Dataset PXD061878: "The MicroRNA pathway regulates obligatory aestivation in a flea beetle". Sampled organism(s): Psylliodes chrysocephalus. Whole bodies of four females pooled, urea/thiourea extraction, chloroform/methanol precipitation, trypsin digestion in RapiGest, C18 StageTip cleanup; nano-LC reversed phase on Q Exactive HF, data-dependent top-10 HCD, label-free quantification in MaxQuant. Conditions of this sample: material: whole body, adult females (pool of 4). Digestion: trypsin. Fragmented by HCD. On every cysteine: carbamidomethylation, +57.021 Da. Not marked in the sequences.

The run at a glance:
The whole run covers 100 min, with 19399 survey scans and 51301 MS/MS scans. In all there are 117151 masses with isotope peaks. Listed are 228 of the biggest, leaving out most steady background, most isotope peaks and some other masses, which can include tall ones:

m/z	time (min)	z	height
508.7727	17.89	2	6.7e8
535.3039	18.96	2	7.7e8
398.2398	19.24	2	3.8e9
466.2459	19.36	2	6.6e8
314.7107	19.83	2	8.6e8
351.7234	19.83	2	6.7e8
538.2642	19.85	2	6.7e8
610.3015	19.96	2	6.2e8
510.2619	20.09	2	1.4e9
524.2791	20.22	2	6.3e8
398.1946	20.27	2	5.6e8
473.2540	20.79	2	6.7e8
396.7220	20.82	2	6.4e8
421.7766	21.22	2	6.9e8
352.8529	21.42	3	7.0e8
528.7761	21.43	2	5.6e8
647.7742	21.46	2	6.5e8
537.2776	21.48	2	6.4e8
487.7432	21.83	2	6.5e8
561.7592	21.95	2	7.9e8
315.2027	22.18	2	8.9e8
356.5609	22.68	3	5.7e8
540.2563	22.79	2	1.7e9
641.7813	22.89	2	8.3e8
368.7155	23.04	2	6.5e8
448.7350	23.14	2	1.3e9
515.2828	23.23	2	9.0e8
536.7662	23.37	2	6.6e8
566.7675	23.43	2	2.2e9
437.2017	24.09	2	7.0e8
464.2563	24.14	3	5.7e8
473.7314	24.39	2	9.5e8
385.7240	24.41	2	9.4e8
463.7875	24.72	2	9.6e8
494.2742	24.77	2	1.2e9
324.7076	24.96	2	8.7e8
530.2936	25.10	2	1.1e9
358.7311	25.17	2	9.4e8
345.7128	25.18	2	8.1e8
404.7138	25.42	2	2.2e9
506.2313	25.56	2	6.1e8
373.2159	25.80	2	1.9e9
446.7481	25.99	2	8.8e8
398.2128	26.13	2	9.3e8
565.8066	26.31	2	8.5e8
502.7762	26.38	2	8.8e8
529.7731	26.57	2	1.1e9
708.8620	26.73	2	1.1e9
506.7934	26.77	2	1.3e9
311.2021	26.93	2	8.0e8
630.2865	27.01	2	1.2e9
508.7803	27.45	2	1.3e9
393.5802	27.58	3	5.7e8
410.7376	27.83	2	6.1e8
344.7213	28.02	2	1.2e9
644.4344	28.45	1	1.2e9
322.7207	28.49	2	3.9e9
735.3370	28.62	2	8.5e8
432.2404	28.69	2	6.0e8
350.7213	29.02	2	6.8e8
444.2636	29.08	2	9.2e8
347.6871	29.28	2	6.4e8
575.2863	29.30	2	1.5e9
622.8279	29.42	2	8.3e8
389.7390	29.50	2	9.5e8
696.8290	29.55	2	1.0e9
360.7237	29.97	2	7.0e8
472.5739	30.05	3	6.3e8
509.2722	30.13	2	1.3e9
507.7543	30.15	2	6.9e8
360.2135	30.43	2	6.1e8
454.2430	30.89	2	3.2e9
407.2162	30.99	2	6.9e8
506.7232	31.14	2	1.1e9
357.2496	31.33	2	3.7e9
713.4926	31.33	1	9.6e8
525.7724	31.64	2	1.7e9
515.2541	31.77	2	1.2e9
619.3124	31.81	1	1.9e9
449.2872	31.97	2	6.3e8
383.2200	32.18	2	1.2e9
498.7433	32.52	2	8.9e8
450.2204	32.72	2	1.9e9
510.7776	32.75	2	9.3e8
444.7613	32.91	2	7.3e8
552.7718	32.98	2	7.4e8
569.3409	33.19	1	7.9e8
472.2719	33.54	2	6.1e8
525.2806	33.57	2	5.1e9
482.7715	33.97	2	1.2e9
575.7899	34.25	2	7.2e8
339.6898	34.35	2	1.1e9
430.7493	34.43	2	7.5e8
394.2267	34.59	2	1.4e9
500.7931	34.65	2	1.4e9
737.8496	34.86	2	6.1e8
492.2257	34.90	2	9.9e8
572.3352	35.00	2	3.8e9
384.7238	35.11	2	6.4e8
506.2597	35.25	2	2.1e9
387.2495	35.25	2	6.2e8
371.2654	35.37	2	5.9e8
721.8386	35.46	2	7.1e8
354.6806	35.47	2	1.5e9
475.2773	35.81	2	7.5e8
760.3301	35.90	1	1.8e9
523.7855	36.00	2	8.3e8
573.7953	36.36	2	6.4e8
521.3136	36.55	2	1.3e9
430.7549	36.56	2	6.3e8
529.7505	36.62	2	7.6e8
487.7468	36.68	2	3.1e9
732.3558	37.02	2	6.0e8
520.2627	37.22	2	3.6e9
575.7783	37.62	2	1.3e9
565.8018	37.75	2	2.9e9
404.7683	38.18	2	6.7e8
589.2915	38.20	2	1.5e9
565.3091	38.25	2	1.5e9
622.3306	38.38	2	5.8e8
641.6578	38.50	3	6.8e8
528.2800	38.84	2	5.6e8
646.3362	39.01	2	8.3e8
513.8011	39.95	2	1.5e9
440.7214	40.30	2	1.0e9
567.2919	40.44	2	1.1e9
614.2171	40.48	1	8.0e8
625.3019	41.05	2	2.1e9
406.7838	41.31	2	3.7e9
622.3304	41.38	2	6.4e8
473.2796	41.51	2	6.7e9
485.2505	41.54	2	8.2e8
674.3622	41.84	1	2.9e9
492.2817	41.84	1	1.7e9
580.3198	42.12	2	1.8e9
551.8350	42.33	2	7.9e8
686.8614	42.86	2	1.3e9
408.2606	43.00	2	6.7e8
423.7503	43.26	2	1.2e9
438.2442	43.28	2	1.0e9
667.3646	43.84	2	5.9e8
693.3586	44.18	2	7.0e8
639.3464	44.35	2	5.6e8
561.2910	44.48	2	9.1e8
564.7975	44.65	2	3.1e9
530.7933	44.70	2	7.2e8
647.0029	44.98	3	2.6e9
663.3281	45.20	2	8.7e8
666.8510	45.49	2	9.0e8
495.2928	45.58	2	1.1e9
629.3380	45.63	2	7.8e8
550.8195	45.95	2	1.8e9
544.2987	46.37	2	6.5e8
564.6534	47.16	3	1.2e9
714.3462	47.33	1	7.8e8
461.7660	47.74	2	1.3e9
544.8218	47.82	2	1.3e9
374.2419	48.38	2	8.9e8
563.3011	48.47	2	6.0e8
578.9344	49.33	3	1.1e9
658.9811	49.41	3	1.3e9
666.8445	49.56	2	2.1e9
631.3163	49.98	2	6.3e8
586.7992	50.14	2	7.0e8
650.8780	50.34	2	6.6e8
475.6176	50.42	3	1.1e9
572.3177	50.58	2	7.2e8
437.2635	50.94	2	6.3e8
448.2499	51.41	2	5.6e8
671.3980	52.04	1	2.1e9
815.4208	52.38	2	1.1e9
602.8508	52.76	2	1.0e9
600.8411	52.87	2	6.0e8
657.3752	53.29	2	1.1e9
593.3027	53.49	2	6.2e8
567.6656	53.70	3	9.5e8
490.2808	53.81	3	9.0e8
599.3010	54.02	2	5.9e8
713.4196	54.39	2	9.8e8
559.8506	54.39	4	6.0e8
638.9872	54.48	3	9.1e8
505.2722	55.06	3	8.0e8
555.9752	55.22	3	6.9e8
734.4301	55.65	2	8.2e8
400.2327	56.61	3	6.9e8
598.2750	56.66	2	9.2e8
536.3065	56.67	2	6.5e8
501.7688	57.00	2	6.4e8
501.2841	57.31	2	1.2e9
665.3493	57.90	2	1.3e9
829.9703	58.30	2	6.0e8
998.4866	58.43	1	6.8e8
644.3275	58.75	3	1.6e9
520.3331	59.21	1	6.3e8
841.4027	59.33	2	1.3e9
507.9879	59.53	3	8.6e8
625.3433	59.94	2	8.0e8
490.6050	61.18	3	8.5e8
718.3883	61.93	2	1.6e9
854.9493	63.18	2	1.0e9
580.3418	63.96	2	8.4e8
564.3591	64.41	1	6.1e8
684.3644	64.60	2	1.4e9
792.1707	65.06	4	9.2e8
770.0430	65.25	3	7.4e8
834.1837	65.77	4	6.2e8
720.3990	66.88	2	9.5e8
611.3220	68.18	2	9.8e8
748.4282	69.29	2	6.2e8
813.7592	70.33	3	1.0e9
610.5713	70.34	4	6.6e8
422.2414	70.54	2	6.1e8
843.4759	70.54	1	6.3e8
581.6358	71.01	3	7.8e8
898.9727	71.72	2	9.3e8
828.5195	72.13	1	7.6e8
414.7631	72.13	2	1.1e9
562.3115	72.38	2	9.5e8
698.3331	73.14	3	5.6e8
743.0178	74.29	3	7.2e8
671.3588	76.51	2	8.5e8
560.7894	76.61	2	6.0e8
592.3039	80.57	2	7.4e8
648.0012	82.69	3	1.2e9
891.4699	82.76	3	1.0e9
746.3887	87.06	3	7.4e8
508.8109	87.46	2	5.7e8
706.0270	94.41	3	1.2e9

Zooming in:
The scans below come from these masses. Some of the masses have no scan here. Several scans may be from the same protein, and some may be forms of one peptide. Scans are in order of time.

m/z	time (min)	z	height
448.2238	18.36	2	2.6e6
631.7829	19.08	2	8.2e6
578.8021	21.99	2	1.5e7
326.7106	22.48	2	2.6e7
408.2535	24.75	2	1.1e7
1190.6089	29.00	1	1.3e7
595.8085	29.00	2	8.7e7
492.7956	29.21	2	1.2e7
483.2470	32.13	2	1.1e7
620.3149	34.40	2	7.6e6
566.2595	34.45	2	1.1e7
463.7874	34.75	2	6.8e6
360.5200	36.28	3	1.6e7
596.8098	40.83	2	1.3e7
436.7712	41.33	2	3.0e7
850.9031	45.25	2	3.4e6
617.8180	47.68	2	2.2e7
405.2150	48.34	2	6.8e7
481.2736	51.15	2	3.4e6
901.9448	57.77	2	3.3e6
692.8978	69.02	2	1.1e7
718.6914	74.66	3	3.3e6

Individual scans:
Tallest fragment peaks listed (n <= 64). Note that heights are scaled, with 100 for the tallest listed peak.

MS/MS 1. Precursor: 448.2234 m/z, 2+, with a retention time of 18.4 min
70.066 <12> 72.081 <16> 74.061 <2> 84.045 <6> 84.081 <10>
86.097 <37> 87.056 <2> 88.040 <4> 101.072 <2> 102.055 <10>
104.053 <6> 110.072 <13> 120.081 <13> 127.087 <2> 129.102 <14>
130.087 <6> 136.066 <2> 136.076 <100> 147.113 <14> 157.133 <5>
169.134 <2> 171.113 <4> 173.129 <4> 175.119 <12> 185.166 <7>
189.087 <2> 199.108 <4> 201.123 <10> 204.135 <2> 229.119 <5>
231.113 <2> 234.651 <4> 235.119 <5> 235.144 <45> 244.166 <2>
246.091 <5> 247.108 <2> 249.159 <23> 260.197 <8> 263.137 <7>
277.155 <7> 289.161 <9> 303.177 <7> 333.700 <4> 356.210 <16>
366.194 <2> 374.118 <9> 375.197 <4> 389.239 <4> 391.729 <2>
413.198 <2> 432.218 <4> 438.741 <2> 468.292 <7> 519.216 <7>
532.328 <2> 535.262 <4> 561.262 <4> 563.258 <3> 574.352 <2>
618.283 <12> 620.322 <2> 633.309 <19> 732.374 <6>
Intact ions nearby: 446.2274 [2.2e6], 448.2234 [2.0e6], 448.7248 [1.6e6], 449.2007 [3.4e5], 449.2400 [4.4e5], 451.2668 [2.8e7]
Assignments: Imm-Y = 136.076; a2 = 235.144; Imm-L/I = 86.097; y5 = 633.309; Imm-V = 72.081; y1 = 147.113; y1-H2O = 129.102; Imm-E = 102.055; int(VE-CO) = 201.123; Imm-K-NH3 = 84.081; int(EDE) = 374.118; y2 = 260.197; b2 = 263.137; Imm-E-H2O = 84.045; y1-NH3 = 130.087; y6 = 732.374; int(VE) = 229.119; y3 = 389.239; Imm-D = 88.040
Call: YVEDEIK - 0.98
From: Cytochrome P450 (PSYICH_LOCUS11538, A0A9P0GI74)

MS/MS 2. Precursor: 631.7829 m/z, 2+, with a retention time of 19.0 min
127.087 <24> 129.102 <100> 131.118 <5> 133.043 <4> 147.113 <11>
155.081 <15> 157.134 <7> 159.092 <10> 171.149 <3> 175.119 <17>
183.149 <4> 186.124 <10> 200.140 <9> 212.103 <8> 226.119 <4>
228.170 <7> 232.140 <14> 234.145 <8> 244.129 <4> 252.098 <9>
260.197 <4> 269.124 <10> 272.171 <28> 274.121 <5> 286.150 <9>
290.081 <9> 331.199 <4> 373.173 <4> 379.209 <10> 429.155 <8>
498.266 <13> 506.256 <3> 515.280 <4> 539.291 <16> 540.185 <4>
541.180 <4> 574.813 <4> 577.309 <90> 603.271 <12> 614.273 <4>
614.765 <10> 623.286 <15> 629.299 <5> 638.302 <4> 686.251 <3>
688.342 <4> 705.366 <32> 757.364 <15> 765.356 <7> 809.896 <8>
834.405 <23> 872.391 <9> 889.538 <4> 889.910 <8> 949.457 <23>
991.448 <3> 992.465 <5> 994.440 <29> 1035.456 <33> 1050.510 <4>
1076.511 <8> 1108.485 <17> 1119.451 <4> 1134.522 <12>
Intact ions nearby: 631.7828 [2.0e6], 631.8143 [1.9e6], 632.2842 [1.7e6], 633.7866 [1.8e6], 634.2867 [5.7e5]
Assignments: y5 = 577.309; y6 = 705.366; y8 = 994.440; a2 = 127.087; y7 = 834.405; y9 = 1108.485; y1 = 175.119; b2 = 155.081; y2 = 232.140; y10++ = 603.271; b3 = 269.124; y3 = 379.209; int(CE) = 290.081; b3-NH3 = 252.098; b4 = 429.155; int(PN) = 212.103; int(QP) = 226.119; Imm-C(cam) = 133.043; b5-H2O = 540.185; y6-NH3 = 688.342; b6 = 686.251
Call: GPNCEQPTFGR - 0.99
From: lysozyme (PSYICH_LOCUS11815, A0A9P0D1R6)

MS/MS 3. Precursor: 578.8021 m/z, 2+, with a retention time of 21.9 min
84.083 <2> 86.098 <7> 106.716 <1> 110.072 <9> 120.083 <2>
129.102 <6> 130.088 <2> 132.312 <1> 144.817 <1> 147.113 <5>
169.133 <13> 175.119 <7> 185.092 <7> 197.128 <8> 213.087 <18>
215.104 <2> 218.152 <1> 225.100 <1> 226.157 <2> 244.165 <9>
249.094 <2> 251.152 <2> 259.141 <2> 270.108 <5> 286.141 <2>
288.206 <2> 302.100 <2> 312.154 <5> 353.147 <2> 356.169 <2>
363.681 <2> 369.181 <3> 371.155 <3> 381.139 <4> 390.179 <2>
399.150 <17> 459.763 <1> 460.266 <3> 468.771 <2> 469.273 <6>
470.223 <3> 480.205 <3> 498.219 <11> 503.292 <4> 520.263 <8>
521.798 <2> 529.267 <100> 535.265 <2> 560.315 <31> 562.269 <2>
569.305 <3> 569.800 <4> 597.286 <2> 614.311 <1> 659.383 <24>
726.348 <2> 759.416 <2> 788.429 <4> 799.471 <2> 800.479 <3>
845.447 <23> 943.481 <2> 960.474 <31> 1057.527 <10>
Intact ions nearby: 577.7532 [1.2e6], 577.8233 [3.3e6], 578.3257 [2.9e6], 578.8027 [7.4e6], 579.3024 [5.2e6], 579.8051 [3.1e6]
Assignments: y10++ = 529.267; y5 = 560.315; y9 = 960.474; y6 = 659.383; y8 = 845.447; int(PD) = 213.087; int(PDGE) = 399.150; a2 = 169.133; b5 = 498.219; y10 = 1057.527; y10-H2O++ = 520.263; b2 = 197.128; Imm-L/I = 86.098; y1 = 175.119; int(PD-CO) = 185.092; int(PDG) = 270.108; b3 = 312.154; p-H2O++ = 569.800; y7 = 788.429; y4 = 503.292; a5 = 470.223; b5-H2O = 480.205; y2 = 288.206; int(DGE) = 302.100; b6 = 597.286; int(GEV) = 286.141
Call: VPDGEVGSQLR - 0.99
From: Eukaryotic translation initiation factor 5A (PSYICH_LOCUS9746, A0A9P0GHB2)

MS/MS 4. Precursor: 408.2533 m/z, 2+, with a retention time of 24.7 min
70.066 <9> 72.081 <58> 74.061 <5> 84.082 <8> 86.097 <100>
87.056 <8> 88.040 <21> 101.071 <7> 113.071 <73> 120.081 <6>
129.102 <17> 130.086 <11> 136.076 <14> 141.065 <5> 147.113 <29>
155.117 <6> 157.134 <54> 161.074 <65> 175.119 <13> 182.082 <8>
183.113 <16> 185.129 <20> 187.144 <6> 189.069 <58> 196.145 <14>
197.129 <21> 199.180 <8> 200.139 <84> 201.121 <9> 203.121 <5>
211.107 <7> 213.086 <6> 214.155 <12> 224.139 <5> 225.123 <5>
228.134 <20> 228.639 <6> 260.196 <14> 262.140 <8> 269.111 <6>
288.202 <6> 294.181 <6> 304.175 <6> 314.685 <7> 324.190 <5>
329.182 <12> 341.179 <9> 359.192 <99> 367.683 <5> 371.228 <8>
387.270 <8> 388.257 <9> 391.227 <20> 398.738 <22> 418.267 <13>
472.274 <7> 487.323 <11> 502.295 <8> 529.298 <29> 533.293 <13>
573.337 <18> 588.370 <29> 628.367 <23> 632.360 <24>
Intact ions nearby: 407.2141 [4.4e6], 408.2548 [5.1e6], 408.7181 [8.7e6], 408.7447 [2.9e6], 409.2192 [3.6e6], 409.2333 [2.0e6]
Assignments: Imm-L/I = 86.097; a2 = 200.139; Imm-V = 72.081; y1 = 147.113; y5 = 588.370; b2 = 228.134; y1-H2O = 129.102; y2 = 260.196; b3 = 329.182; y1-NH3 = 130.086; y4 = 487.323; y3 = 388.257; a1 = 87.056; Imm-K-NH3 = 84.082; y3-NH3 = 371.228; b2-NH3 = 211.107; Imm-Q = 101.071; Imm-T = 74.061
Call: NLTVQLK - 0.98
From: Cytochrome P450 (PSYICH_LOCUS11538, A0A9P0GI74)

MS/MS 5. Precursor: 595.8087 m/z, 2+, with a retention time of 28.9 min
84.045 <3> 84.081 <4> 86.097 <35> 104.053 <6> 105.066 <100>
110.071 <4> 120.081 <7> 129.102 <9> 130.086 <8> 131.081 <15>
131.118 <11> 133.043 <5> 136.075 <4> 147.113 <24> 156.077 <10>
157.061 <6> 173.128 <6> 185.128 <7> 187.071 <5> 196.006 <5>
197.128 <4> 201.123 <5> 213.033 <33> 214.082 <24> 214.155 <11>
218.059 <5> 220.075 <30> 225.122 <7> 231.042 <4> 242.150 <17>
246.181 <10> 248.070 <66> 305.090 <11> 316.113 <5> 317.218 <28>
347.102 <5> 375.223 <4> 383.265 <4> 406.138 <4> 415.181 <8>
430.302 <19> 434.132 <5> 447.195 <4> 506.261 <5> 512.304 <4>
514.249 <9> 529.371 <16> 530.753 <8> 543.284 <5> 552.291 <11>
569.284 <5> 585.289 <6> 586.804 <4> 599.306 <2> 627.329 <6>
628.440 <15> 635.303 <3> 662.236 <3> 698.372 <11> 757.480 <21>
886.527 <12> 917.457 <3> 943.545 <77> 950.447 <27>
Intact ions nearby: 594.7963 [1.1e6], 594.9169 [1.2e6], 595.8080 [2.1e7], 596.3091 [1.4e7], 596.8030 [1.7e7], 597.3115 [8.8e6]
Assignments: y9 = 943.545; b2 = 248.070; Imm-L/I = 86.097; a2 = 220.075; y3 = 317.218; y1 = 147.113; y7 = 757.480; y4 = 430.302; y5 = 529.371; y6 = 628.440; y8 = 886.527; b3 = 305.090; y10++ = 552.291; y2 = 246.181; y1-H2O = 129.102; int(GEEV) = 415.181; y1-NH3 = 130.086; int(IA) = 185.128; int(CG) = 218.059; int(GEE) = 316.113; int(CGE) = 347.102; y10-H2O++ = 543.284; int(GE) = 187.071; b4 = 434.132; Imm-C(cam) = 133.043; a4 = 406.138; Imm-K-NH3 = 84.081; p-H2O++ = 586.804; int(VVIA) = 383.265; Imm-E-H2O = 84.045
Call: SCGEEVVIAVK - 0.99
From: Eukaryotic translation initiation factor 5A (PSYICH_LOCUS9746, A0A9P0GHB2)

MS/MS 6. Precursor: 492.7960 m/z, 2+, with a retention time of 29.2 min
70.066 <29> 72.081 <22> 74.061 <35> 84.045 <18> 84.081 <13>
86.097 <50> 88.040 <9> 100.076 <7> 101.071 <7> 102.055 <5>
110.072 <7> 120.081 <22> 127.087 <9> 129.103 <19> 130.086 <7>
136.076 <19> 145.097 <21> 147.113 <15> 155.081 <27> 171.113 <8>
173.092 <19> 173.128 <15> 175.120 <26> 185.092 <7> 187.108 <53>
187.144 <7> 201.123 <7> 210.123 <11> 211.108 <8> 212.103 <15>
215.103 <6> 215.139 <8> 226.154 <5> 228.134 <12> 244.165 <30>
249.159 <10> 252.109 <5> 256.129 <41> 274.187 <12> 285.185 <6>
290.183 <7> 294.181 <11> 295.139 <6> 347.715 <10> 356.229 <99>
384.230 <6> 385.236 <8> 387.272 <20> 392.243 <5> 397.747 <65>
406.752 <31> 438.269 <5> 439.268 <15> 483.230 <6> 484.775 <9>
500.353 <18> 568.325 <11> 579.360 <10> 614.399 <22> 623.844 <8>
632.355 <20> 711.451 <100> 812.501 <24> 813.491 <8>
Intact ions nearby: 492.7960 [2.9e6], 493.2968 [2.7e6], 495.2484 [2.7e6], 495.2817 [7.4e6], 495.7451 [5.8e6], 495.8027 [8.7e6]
Assignments: y6 = 711.451; y6++ = 356.229; y7-H2O++ = 397.747; Imm-L/I = 86.097; b3-H2O = 256.129; Imm-T = 74.061; y7++ = 406.752; Imm-P = 70.066; b2-H2O = 155.081; y1 = 175.120; y7 = 812.501; y5 = 614.399; Imm-V = 72.081; a2 = 145.097; y3 = 387.272; b2 = 173.092; y4 = 500.353; int(PN) = 212.103; y2 = 274.187; int(NL) = 228.134; y6-NH3++ = 347.715; int(PNLL) = 438.269
Call: ATTPNLLVR - 0.99
From: Cytochrome P450 (PSYICH_LOCUS11538, A0A9P0GI74)

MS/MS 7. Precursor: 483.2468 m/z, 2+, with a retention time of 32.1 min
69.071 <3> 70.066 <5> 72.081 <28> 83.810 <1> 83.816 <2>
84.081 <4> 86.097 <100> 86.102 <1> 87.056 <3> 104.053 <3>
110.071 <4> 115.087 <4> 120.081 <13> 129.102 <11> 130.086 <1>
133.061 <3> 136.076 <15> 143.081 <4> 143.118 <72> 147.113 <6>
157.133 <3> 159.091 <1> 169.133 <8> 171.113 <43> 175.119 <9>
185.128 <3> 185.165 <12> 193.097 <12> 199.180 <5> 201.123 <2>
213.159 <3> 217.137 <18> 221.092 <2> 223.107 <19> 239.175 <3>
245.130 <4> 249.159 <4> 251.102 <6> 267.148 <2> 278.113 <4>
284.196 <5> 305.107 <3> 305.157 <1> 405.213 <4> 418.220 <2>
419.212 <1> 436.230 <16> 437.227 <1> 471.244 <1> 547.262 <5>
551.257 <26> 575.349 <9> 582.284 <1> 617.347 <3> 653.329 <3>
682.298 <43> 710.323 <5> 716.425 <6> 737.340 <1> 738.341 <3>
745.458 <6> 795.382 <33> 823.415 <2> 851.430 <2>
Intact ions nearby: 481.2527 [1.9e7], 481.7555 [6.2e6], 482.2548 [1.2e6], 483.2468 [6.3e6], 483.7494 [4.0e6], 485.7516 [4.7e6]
Assignments: Imm-L/I = 86.097; a2 = 143.118; y5 = 682.298; b2 = 171.113; y6 = 795.382; Imm-V = 72.081; y4 = 551.257; int(IM-CO) = 217.137; y3 = 436.230; Imm-F = 120.081; int(VI-CO) = 185.165; y1 = 175.119; b3 = 284.196; int(IM) = 245.130; Imm-M = 104.053; int(VI) = 213.159; Imm-N = 87.056; y3-H2O = 418.220; y2-NH3 = 305.157
Call: AVIMDNFR - 0.99
From: Enoyl-CoA hydratase (PSYICH_LOCUS9402, A0A9P0D2G0)

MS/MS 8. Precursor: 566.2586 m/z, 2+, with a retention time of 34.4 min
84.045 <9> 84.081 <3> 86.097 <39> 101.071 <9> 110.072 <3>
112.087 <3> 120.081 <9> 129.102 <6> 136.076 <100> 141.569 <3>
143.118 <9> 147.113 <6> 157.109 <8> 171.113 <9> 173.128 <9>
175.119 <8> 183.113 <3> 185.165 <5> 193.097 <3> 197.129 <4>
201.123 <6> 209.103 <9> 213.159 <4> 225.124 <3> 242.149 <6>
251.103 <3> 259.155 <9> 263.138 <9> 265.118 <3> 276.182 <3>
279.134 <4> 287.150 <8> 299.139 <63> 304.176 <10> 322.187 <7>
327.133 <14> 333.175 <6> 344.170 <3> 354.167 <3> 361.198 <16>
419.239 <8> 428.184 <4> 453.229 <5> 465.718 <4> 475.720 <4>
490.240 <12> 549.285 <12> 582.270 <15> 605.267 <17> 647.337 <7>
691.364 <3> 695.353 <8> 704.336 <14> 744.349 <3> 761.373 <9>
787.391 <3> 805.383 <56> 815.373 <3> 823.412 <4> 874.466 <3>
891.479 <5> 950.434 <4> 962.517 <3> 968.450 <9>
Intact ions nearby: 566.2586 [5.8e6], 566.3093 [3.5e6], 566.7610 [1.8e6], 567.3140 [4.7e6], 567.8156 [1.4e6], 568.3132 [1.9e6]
Assignments: Imm-Y = 136.076; a2 = 299.139; y6 = 805.383; y4 = 605.267; y2 = 361.198; b2 = 327.133; y5 = 704.336; y3 = 490.240; Imm-E-H2O = 84.045; y7 = 968.450; int(TV-CO) = 173.128; y1 = 175.119; y1-H2O = 157.109; int(TV) = 201.123; y7-H2O++ = 475.720; b3 = 428.184; y7-H2O = 950.434; y2-NH3 = 344.170; Imm-R-NH3 = 112.087; int(YT) = 265.118; int(TV-H2O) = 183.113
Call: YYTVDEWR - 0.99
From: GMP reductase (PSYICH_LOCUS10874, A0A9P0GF75)

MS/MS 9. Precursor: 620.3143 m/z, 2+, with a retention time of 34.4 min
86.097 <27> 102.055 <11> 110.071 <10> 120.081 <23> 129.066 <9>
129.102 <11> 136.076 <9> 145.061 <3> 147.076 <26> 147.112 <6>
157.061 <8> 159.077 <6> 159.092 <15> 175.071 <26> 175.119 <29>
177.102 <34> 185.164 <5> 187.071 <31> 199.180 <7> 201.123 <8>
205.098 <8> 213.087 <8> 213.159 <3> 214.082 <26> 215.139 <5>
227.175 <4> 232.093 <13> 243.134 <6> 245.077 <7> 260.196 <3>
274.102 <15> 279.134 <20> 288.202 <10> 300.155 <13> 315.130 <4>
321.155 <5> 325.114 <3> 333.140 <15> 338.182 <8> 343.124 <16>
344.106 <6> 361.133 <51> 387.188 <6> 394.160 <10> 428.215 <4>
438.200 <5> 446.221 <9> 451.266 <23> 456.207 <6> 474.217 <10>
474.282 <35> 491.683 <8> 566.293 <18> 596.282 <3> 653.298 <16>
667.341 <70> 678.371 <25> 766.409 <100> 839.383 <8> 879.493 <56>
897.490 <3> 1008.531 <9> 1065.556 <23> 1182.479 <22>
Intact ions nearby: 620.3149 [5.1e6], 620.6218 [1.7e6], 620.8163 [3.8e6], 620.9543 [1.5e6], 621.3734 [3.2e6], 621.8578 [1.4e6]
Assignments: y6 = 766.409; y5 = 667.341; y7 = 879.493; b4 = 361.133; int(GE) = 187.071; y1 = 175.119; Imm-L/I = 86.097; b3-H2O = 214.082; b2 = 175.071; a2 = 147.076; y9 = 1065.556; y3 = 451.266; y4 = 566.293; b4-H2O = 343.124; a4 = 333.140; int(SGE) = 274.102; b3 = 232.093; int(GEI) = 300.155; Imm-E = 102.055; b5 = 474.217; Imm-Y = 136.076; y8 = 1008.531; a5 = 446.221; b2-H2O = 157.061; y2 = 338.182; int(VT) = 201.123; b5-H2O = 456.207; int(EI) = 243.134; int(GE-CO) = 159.077; int(SGEI) = 387.188; int(IV-CO) = 185.164; y2-NH3 = 321.155; int(EI-CO) = 215.139; int(IV) = 213.159; int(SG) = 145.061
Call: SSGEIVTDIYR - 0.99
From: Cytochrome P450 (PSYICH_LOCUS11538, A0A9P0GI74)

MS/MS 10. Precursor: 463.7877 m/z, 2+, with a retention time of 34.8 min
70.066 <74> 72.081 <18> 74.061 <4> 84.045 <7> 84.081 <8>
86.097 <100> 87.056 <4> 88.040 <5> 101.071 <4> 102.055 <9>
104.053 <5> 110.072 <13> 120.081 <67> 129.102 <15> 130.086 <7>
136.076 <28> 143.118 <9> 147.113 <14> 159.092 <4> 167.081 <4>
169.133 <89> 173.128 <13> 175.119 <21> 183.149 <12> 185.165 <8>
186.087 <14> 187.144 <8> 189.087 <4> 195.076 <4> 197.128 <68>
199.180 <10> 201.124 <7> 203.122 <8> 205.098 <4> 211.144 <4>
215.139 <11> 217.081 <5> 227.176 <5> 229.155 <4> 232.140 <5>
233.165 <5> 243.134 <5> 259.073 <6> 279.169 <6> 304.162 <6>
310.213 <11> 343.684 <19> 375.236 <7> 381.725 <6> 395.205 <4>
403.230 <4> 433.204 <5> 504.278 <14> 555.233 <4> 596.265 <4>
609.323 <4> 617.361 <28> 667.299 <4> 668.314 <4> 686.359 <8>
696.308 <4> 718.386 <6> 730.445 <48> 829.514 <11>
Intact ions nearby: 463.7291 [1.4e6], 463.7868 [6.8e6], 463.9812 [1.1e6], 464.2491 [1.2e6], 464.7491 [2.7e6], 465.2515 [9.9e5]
Assignments: Imm-L/I = 86.097; a2 = 169.133; Imm-P = 70.066; b2 = 197.128; y6 = 730.445; y5 = 617.361; y1 = 175.119; Imm-V = 72.081; y4 = 504.278; int(SI-CO) = 173.128; y7 = 829.514; int(LE-CO) = 215.139; b3 = 310.213; int(IL-CO) = 199.180; Imm-E = 102.055; int(SI) = 201.124; y3 = 375.236; Imm-E-H2O = 84.045; int(LE) = 243.134; int(IL) = 227.176; int(ES) = 217.081; int(ES-CO) = 189.087
Call: PVILESIR - 0.99
From: Enoyl-CoA hydratase (PSYICH_LOCUS9402, A0A9P0D2G0)

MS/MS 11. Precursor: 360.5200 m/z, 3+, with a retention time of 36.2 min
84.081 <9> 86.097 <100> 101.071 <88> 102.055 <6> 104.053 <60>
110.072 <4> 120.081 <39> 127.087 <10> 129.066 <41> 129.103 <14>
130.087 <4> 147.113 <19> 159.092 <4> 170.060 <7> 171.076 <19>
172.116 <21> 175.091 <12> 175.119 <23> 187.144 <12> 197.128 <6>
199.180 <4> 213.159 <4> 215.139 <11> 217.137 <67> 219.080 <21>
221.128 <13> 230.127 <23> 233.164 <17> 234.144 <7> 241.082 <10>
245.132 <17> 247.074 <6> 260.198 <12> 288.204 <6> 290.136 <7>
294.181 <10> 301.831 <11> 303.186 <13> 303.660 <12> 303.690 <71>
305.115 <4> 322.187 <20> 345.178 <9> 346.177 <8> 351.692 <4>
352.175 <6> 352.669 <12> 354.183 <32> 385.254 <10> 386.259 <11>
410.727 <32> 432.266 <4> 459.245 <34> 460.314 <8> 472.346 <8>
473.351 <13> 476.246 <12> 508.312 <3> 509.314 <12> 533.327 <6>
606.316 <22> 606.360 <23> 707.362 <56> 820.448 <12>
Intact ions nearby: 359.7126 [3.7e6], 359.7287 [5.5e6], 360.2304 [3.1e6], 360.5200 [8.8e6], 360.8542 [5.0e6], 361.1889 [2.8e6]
Assignments: Imm-L/I = 86.097; a2 = 101.071; int(ML-CO) = 217.137; Imm-M = 104.053; y5 = 707.362; b2 = 129.066; Imm-F = 120.081; y3 = 459.245; y5++ = 354.183; y6++ = 410.727; y1 = 175.119; y3++ = 230.127; y4 = 606.316; y2 = 322.187; int(ML) = 245.132; y7++ = 476.246; y6 = 820.448; int(LT-CO) = 187.144; y4++ = 303.660; int(LT) = 215.139; y5-H2O++ = 345.178; int(MLT) = 346.177; int(LT-H2O) = 197.128; Imm-H = 110.072
Call: GAMLTFHFR - 0.99
From: Uncharacterized protein (PSYICH_LOCUS5004, A0A9P0CNE0)

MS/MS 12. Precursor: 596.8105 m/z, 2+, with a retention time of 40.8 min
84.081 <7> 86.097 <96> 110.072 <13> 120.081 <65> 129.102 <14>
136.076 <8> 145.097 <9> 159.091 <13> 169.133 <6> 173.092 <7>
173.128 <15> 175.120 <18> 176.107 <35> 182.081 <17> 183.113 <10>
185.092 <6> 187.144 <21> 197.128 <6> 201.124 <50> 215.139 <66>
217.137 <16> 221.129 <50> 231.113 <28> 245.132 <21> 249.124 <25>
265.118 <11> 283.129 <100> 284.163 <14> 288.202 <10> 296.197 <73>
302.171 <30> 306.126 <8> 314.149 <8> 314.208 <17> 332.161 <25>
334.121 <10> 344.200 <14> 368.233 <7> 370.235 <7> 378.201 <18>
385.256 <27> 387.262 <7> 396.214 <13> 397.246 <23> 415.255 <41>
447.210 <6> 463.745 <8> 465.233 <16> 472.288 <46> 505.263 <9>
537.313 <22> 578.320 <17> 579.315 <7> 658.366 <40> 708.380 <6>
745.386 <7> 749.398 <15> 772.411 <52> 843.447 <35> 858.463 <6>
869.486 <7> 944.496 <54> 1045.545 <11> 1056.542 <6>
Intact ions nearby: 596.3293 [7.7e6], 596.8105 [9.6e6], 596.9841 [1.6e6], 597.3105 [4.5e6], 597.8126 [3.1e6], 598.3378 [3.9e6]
Assignments: Imm-L/I = 86.097; Imm-F = 120.081; y8 = 944.496; y6 = 772.411; a2 = 221.129; y4 = 472.288; y5 = 658.366; y7 = 843.447; b2-H2O = 231.113; y3 = 385.256; b2 = 249.124; b3-H2O = 332.161; y1 = 175.120; Imm-W = 159.091; y9 = 1045.545; y2 = 288.202; int(TA-CO) = 145.097; y8-H2O++ = 463.745; int(TA) = 173.092; y3-NH3 = 368.233; int(SP) = 185.092
Call: FTTANWSPIR - 0.99
From: Uncharacterized protein (PSYICH_LOCUS5004, A0A9P0CNE0)

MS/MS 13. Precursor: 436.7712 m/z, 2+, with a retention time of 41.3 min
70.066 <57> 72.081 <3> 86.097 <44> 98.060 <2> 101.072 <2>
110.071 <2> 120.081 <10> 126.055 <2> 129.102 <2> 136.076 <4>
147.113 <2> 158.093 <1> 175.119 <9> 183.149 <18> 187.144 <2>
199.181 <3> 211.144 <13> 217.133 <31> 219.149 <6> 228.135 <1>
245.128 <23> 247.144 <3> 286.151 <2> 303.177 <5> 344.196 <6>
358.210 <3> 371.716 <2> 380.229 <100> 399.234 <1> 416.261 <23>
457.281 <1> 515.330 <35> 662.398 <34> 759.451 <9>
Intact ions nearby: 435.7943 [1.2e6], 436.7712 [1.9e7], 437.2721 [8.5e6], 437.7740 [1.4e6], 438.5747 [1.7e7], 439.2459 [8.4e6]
Assignments: y6++ = 380.229; Imm-P = 70.066; Imm-L/I = 86.097; y4 = 515.330; y5 = 662.398; int(PF-CO) = 217.133; y3 = 416.261; int(PF) = 245.128; a2 = 183.149; b2 = 211.144; Imm-F = 120.081; y6 = 759.451; y1 = 175.119; int(FV-CO) = 219.149; int(PFV) = 344.196; y2 = 303.177; Imm-V = 72.081; b3 = 358.210; int(FV) = 247.144; y6-NH3++ = 371.716; y2-NH3 = 286.151; Imm-Q = 101.072; b4 = 457.281; y1-NH3 = 158.093; y3-NH3 = 399.234
Call: LPFVLQR - 0.99
From: Uncharacterized protein (PSYICH_LOCUS5004, A0A9P0CNE0)

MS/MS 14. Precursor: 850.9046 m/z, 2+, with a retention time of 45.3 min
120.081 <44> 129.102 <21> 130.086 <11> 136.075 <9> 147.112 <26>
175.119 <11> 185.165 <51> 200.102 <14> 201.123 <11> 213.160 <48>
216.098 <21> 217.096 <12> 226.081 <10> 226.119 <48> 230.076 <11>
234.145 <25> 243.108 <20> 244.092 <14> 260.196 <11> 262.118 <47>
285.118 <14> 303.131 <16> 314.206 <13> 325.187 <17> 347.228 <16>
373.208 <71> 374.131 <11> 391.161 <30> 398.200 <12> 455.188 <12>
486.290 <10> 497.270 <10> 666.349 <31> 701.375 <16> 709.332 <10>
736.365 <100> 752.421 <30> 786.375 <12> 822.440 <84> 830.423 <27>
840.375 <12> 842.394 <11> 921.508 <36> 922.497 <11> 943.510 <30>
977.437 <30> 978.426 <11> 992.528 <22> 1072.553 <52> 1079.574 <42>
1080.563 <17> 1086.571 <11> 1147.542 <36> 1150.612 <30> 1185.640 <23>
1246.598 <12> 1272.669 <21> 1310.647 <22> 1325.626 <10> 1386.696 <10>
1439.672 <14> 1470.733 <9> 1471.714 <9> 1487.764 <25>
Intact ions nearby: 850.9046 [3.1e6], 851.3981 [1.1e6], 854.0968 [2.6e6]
Assignments: y8 = 822.440; b2 = 262.118; Imm-F = 120.081; y11 = 1079.574; y9 = 921.508; y6 = 666.349; y12 = 1150.612; b3 = 391.161; y1 = 147.112; y2 = 234.145; y13 = 1310.647; y1-H2O = 129.102; y3 = 347.228; y14 = 1439.672; p-NH3++ = 842.394; y1-NH3 = 130.086; b3-NH3 = 374.131
Call: FNECASAVGVSTMLSK - 0.99
From: lysozyme (PSYICH_LOCUS11815, A0A9P0D1R6)

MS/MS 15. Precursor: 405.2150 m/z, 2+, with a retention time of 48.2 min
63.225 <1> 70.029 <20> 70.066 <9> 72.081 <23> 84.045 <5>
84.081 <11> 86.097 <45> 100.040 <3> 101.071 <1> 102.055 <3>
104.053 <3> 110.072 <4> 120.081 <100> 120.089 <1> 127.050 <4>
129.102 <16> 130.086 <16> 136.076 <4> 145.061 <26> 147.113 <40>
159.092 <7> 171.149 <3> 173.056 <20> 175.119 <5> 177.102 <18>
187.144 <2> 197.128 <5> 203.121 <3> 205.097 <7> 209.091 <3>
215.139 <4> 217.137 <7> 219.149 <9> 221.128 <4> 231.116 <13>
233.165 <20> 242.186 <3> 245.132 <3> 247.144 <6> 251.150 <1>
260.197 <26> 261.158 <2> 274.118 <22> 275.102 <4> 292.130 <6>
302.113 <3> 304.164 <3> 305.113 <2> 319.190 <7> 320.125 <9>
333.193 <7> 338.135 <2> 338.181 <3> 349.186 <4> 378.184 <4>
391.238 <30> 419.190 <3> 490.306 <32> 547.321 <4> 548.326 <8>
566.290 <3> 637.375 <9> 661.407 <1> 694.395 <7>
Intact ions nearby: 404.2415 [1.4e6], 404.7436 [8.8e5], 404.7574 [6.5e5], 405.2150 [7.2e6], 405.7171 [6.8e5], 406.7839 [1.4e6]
Assignments: Imm-F = 120.081; Imm-L/I = 86.097; y1 = 147.113; y4 = 490.306; y3 = 391.238; y2 = 260.197; a2 = 145.061; Imm-V = 72.081; b2 = 173.056; int(GF-CO) = 177.102; y1-H2O = 129.102; y1-NH3 = 130.086; int(VM) = 231.116; Imm-K-NH3 = 84.081; int(FV-CO) = 219.149; y5 = 637.375; b3 = 320.125; y6 = 694.395; int(ML-CO) = 217.137; int(GF) = 205.097; y5++ = 319.190; int(FV) = 247.144; a3 = 292.130; int(FVM) = 378.184; Imm-M = 104.053; y2-H2O = 242.186; int(VM-CO) = 203.121; b3-H2O = 302.113; int(GFV) = 304.164; int(ML) = 245.132; b4 = 419.190
Call: N(deam)GFVMLK - 0.99
From: Eukaryotic translation initiation factor 5A (PSYICH_LOCUS9746, A0A9P0GHB2)

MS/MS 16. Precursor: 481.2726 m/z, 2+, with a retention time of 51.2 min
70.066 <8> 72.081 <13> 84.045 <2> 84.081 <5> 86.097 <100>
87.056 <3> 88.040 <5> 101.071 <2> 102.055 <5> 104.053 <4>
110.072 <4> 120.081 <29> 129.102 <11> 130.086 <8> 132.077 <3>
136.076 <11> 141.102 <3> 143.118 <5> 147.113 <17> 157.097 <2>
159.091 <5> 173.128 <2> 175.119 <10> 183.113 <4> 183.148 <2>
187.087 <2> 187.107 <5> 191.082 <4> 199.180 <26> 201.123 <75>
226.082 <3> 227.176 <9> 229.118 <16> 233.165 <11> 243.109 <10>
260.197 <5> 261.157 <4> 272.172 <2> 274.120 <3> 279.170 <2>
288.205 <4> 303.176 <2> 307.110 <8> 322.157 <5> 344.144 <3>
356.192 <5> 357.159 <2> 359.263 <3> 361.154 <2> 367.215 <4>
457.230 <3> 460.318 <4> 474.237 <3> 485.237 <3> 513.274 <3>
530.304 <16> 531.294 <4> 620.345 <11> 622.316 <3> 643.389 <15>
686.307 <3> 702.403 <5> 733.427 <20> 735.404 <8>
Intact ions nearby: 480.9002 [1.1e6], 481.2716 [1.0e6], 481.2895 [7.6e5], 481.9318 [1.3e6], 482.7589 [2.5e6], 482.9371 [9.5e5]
Assignments: Imm-L/I = 86.097; a2 = 201.123; int(IL-CO) = 199.180; y6 = 733.427; y1 = 147.113; b2 = 229.118; Imm-V = 72.081; y1-H2O = 129.102; y5 = 620.345; int(IL) = 227.176; y1-NH3 = 130.086; y2 = 260.197; Imm-K-NH3 = 84.081; a1 = 88.040; y4 = 460.318; y6++ = 367.215; int(LC) = 274.120; y3 = 359.263; int(LCTV) = 474.237; int(CTV) = 361.154
Call: DILCTVLK - 0.99
From: Eukaryotic translation initiation factor 5A (PSYICH_LOCUS9746, A0A9P0GHB2)
Likely also present: NQLENSLLNQLR, charge 3, m/z 481.26; its peaks: y1 = 175.119; b2 = 243.109; y2 = 288.205; b3 = 356.192; b4 = 485.237; y4 = 530.304; y5 = 643.389; b6 = 686.307

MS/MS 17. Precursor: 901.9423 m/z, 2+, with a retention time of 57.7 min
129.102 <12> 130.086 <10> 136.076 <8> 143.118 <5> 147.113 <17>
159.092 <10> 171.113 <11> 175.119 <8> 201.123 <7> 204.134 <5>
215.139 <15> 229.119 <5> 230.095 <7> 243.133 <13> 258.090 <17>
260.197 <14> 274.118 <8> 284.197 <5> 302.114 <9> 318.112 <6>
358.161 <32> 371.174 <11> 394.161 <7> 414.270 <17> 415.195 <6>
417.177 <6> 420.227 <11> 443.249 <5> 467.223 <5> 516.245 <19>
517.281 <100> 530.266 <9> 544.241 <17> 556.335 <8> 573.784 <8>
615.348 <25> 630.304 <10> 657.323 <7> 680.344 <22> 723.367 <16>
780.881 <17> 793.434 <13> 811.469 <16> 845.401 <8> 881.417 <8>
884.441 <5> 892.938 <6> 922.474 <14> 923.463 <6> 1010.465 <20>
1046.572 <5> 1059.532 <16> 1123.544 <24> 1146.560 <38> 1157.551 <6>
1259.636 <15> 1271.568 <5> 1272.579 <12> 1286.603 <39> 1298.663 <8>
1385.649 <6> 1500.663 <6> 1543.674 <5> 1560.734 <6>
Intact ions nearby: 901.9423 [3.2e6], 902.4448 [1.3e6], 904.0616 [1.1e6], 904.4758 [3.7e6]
Assignments: y4 = 517.281; b10 = 1286.603; y9 = 1146.560; b3 = 358.161; b9 = 1123.544; y5 = 680.344; b8 = 1010.465; a4 = 516.245; int(PC) = 258.090; b4 = 544.241; y1 = 147.113; y12++ = 780.881; y8 = 1059.532; y11++ = 723.367; y10 = 1259.636; a2 = 215.139; y7 = 922.474; y2 = 260.197; y6 = 793.434; b2 = 243.133; y1-H2O = 129.102; int(PCI) = 371.174; y3 = 420.227; y1-NH3 = 130.086; Imm-W = 159.092; int(DW) = 302.114; y8++ = 530.266; int(DW-CO) = 274.118; Imm-Y = 136.076; b7 = 881.417; y13++ = 845.401; y9++ = 573.784; int(LS) = 201.123; int(PC-CO) = 230.095; b5 = 657.323; int(DWL) = 415.195; p-H2O++ = 892.938; int(LSHE) = 467.223
Call: IEDWLSHELYPCIK - 0.99
From: lysozyme (PSYICH_LOCUS11815, A0A9P0D1R6)

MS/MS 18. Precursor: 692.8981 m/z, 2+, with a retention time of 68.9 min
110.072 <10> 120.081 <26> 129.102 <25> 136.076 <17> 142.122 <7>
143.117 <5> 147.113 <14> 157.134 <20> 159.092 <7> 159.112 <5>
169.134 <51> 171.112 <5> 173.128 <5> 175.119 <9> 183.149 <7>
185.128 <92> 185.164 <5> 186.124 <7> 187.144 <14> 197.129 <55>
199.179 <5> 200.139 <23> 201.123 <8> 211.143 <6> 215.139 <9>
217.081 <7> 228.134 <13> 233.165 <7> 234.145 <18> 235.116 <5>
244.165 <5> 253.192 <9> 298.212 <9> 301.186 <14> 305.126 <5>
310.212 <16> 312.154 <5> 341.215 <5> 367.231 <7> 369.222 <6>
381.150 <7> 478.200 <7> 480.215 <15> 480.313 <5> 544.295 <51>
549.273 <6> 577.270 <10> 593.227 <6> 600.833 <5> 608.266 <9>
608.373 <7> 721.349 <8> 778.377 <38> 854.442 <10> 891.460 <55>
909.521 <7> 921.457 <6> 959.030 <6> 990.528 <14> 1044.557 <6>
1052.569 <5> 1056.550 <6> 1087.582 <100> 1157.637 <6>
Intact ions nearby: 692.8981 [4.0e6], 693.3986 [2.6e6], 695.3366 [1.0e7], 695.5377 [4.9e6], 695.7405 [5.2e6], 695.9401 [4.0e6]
Assignments: y10 = 1087.582; b2 = 185.128; int(PV) = 197.129; y8 = 891.460; int(PV-CO) = 169.134; y10++ = 544.295; y7 = 778.377; y1-H2O = 129.102; a2 = 157.134; y2 = 234.145; int(IPV) = 310.212; y4 = 480.215; y9 = 990.528; y1 = 147.113; b3 = 298.212; y5 = 608.266; y6 = 721.349; int(IP-CO) = 183.149; int(PVIGLQ) = 608.373; int(PVIG) = 367.231; int(IP) = 211.143; int(IG) = 171.112; int(IG-CO) = 143.117; y11++ = 600.833
Call: IAIPVIGLQMDSK - 0.99
From: Cytochrome P450 (PSYICH_LOCUS11538, A0A9P0GI74)

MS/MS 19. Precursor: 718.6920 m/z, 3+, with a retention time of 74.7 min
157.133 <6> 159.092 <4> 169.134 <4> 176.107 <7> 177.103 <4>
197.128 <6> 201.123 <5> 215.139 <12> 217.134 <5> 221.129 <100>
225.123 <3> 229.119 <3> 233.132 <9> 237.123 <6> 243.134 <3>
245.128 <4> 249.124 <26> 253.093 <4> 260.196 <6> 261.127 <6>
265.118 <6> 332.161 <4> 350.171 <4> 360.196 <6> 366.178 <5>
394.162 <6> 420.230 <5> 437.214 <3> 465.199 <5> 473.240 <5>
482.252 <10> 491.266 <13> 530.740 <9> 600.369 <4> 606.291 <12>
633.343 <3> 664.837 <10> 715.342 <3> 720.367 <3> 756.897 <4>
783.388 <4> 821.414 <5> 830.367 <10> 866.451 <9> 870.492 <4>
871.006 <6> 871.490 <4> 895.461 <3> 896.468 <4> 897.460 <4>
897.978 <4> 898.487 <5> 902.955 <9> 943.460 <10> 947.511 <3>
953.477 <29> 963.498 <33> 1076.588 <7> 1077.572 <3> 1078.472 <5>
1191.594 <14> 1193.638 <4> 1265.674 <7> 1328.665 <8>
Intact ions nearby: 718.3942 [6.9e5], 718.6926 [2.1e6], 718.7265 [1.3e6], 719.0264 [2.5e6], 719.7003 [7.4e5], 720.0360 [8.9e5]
Assignments: a2 = 221.129; y8 = 963.498; y16++ = 953.477; b2 = 249.124; y10 = 1191.594; y4 = 491.266; y5 = 606.291; y8++ = 482.252; y11++ = 664.837; b9-H2O++ = 530.740; y7 = 866.451; y15++ = 902.955; y11 = 1328.665; y9 = 1076.588; y6++ = 360.196; int(TYE) = 394.162; int(TY) = 265.118; int(TY-CO) = 237.123; y2 = 260.196; y3 = 420.230; y14++ = 821.414; y8-H2O++ = 473.240; int(PF-CO) = 217.134; int(LHD) = 366.178; int(TYEA) = 465.199; int(DL-CO) = 201.123; b9 = 1078.472; int(HD) = 253.093; b3 = 350.171; y13++ = 756.897; int(PF) = 245.128; b3-H2O = 332.161; int(ALHD) = 437.214; int(DL) = 229.119
Call: TFTYEALHDLPFLDACLK - 0.99
From: Cytochrome P450 (PSYICH_LOCUS11538, A0A9P0GI74)

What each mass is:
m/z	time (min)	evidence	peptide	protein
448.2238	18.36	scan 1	YVEDEIK	Cytochrome P450 (A0A9P0GI74)
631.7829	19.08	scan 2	GPNCEQPTFGR	lysozyme (A0A9P0D1R6)
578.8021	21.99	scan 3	VPDGEVGSQLR	Eukaryotic translation initiation factor 5A (A0A9P0GHB2)
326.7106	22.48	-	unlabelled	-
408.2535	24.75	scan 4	NLTVQLK	Cytochrome P450 (A0A9P0GI74)
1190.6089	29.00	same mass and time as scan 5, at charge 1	SCGEEVVIAVK	Eukaryotic translation initiation factor 5A (A0A9P0GHB2)
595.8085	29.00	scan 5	SCGEEVVIAVK	Eukaryotic translation initiation factor 5A (A0A9P0GHB2)
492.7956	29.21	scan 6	ATTPNLLVR	Cytochrome P450 (A0A9P0GI74)
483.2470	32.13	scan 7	AVIMDNFR	Enoyl-CoA hydratase (A0A9P0D2G0)
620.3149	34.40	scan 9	SSGEIVTDIYR	Cytochrome P450 (A0A9P0GI74)
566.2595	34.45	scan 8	YYTVDEWR	GMP reductase (A0A9P0GF75)
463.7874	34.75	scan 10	PVILESIR	Enoyl-CoA hydratase (A0A9P0D2G0)
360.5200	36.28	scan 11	GAMLTFHFR	Uncharacterized protein (A0A9P0CNE0)
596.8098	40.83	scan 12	FTTANWSPIR	Uncharacterized protein (A0A9P0CNE0)
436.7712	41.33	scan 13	LPFVLQR	Uncharacterized protein (A0A9P0CNE0)
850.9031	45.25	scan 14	FNECASAVGVSTMLSK	lysozyme (A0A9P0D1R6)
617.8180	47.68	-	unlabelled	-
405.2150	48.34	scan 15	N(deam)GFVMLK	Eukaryotic translation initiation factor 5A (A0A9P0GHB2)
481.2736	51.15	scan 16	DILCTVLK	Eukaryotic translation initiation factor 5A (A0A9P0GHB2)
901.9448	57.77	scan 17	IEDWLSHELYPCIK	lysozyme (A0A9P0D1R6)
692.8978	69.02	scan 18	IAIPVIGLQMDSK	Cytochrome P450 (A0A9P0GI74)
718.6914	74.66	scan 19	TFTYEALHDLPFLDACLK	Cytochrome P450 (A0A9P0GI74)

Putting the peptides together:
- Scans 1, 4, 6, 9, 18 and 19: 6 peptides of Cytochrome P450 (PSYICH_LOCUS11538, A0A9P0GI74). These scans cover residues 50-60, 73-81, 157-163, 336-353, 384-390 and 395-407 of its 497 residues.
- Scans 2, 14 and 17: 3 peptides of lysozyme (PSYICH_LOCUS11815, A0A9P0D1R6). These scans cover residues 20-33, 123-133 and 139-154 of its 166 residues.
- Scans 3, 5, 15 and 16: 4 peptides of Eukaryotic translation initiation factor 5A (PSYICH_LOCUS9746, A0A9P0GHB2). These scans cover residues 31-37, 118-128 and 136-154 of its 161 residues.
- Scans 7 and 10: 2 peptides of Enoyl-CoA hydratase (PSYICH_LOCUS9402, A0A9P0D2G0). These scans cover residues 2-9 and 205-212 of its 249 residues.
- Scans 11, 12 and 13: 3 peptides of Uncharacterized protein (PSYICH_LOCUS5004, A0A9P0CNE0). These scans cover residues 89-95, 426-435 and 704-712 of its 871 residues.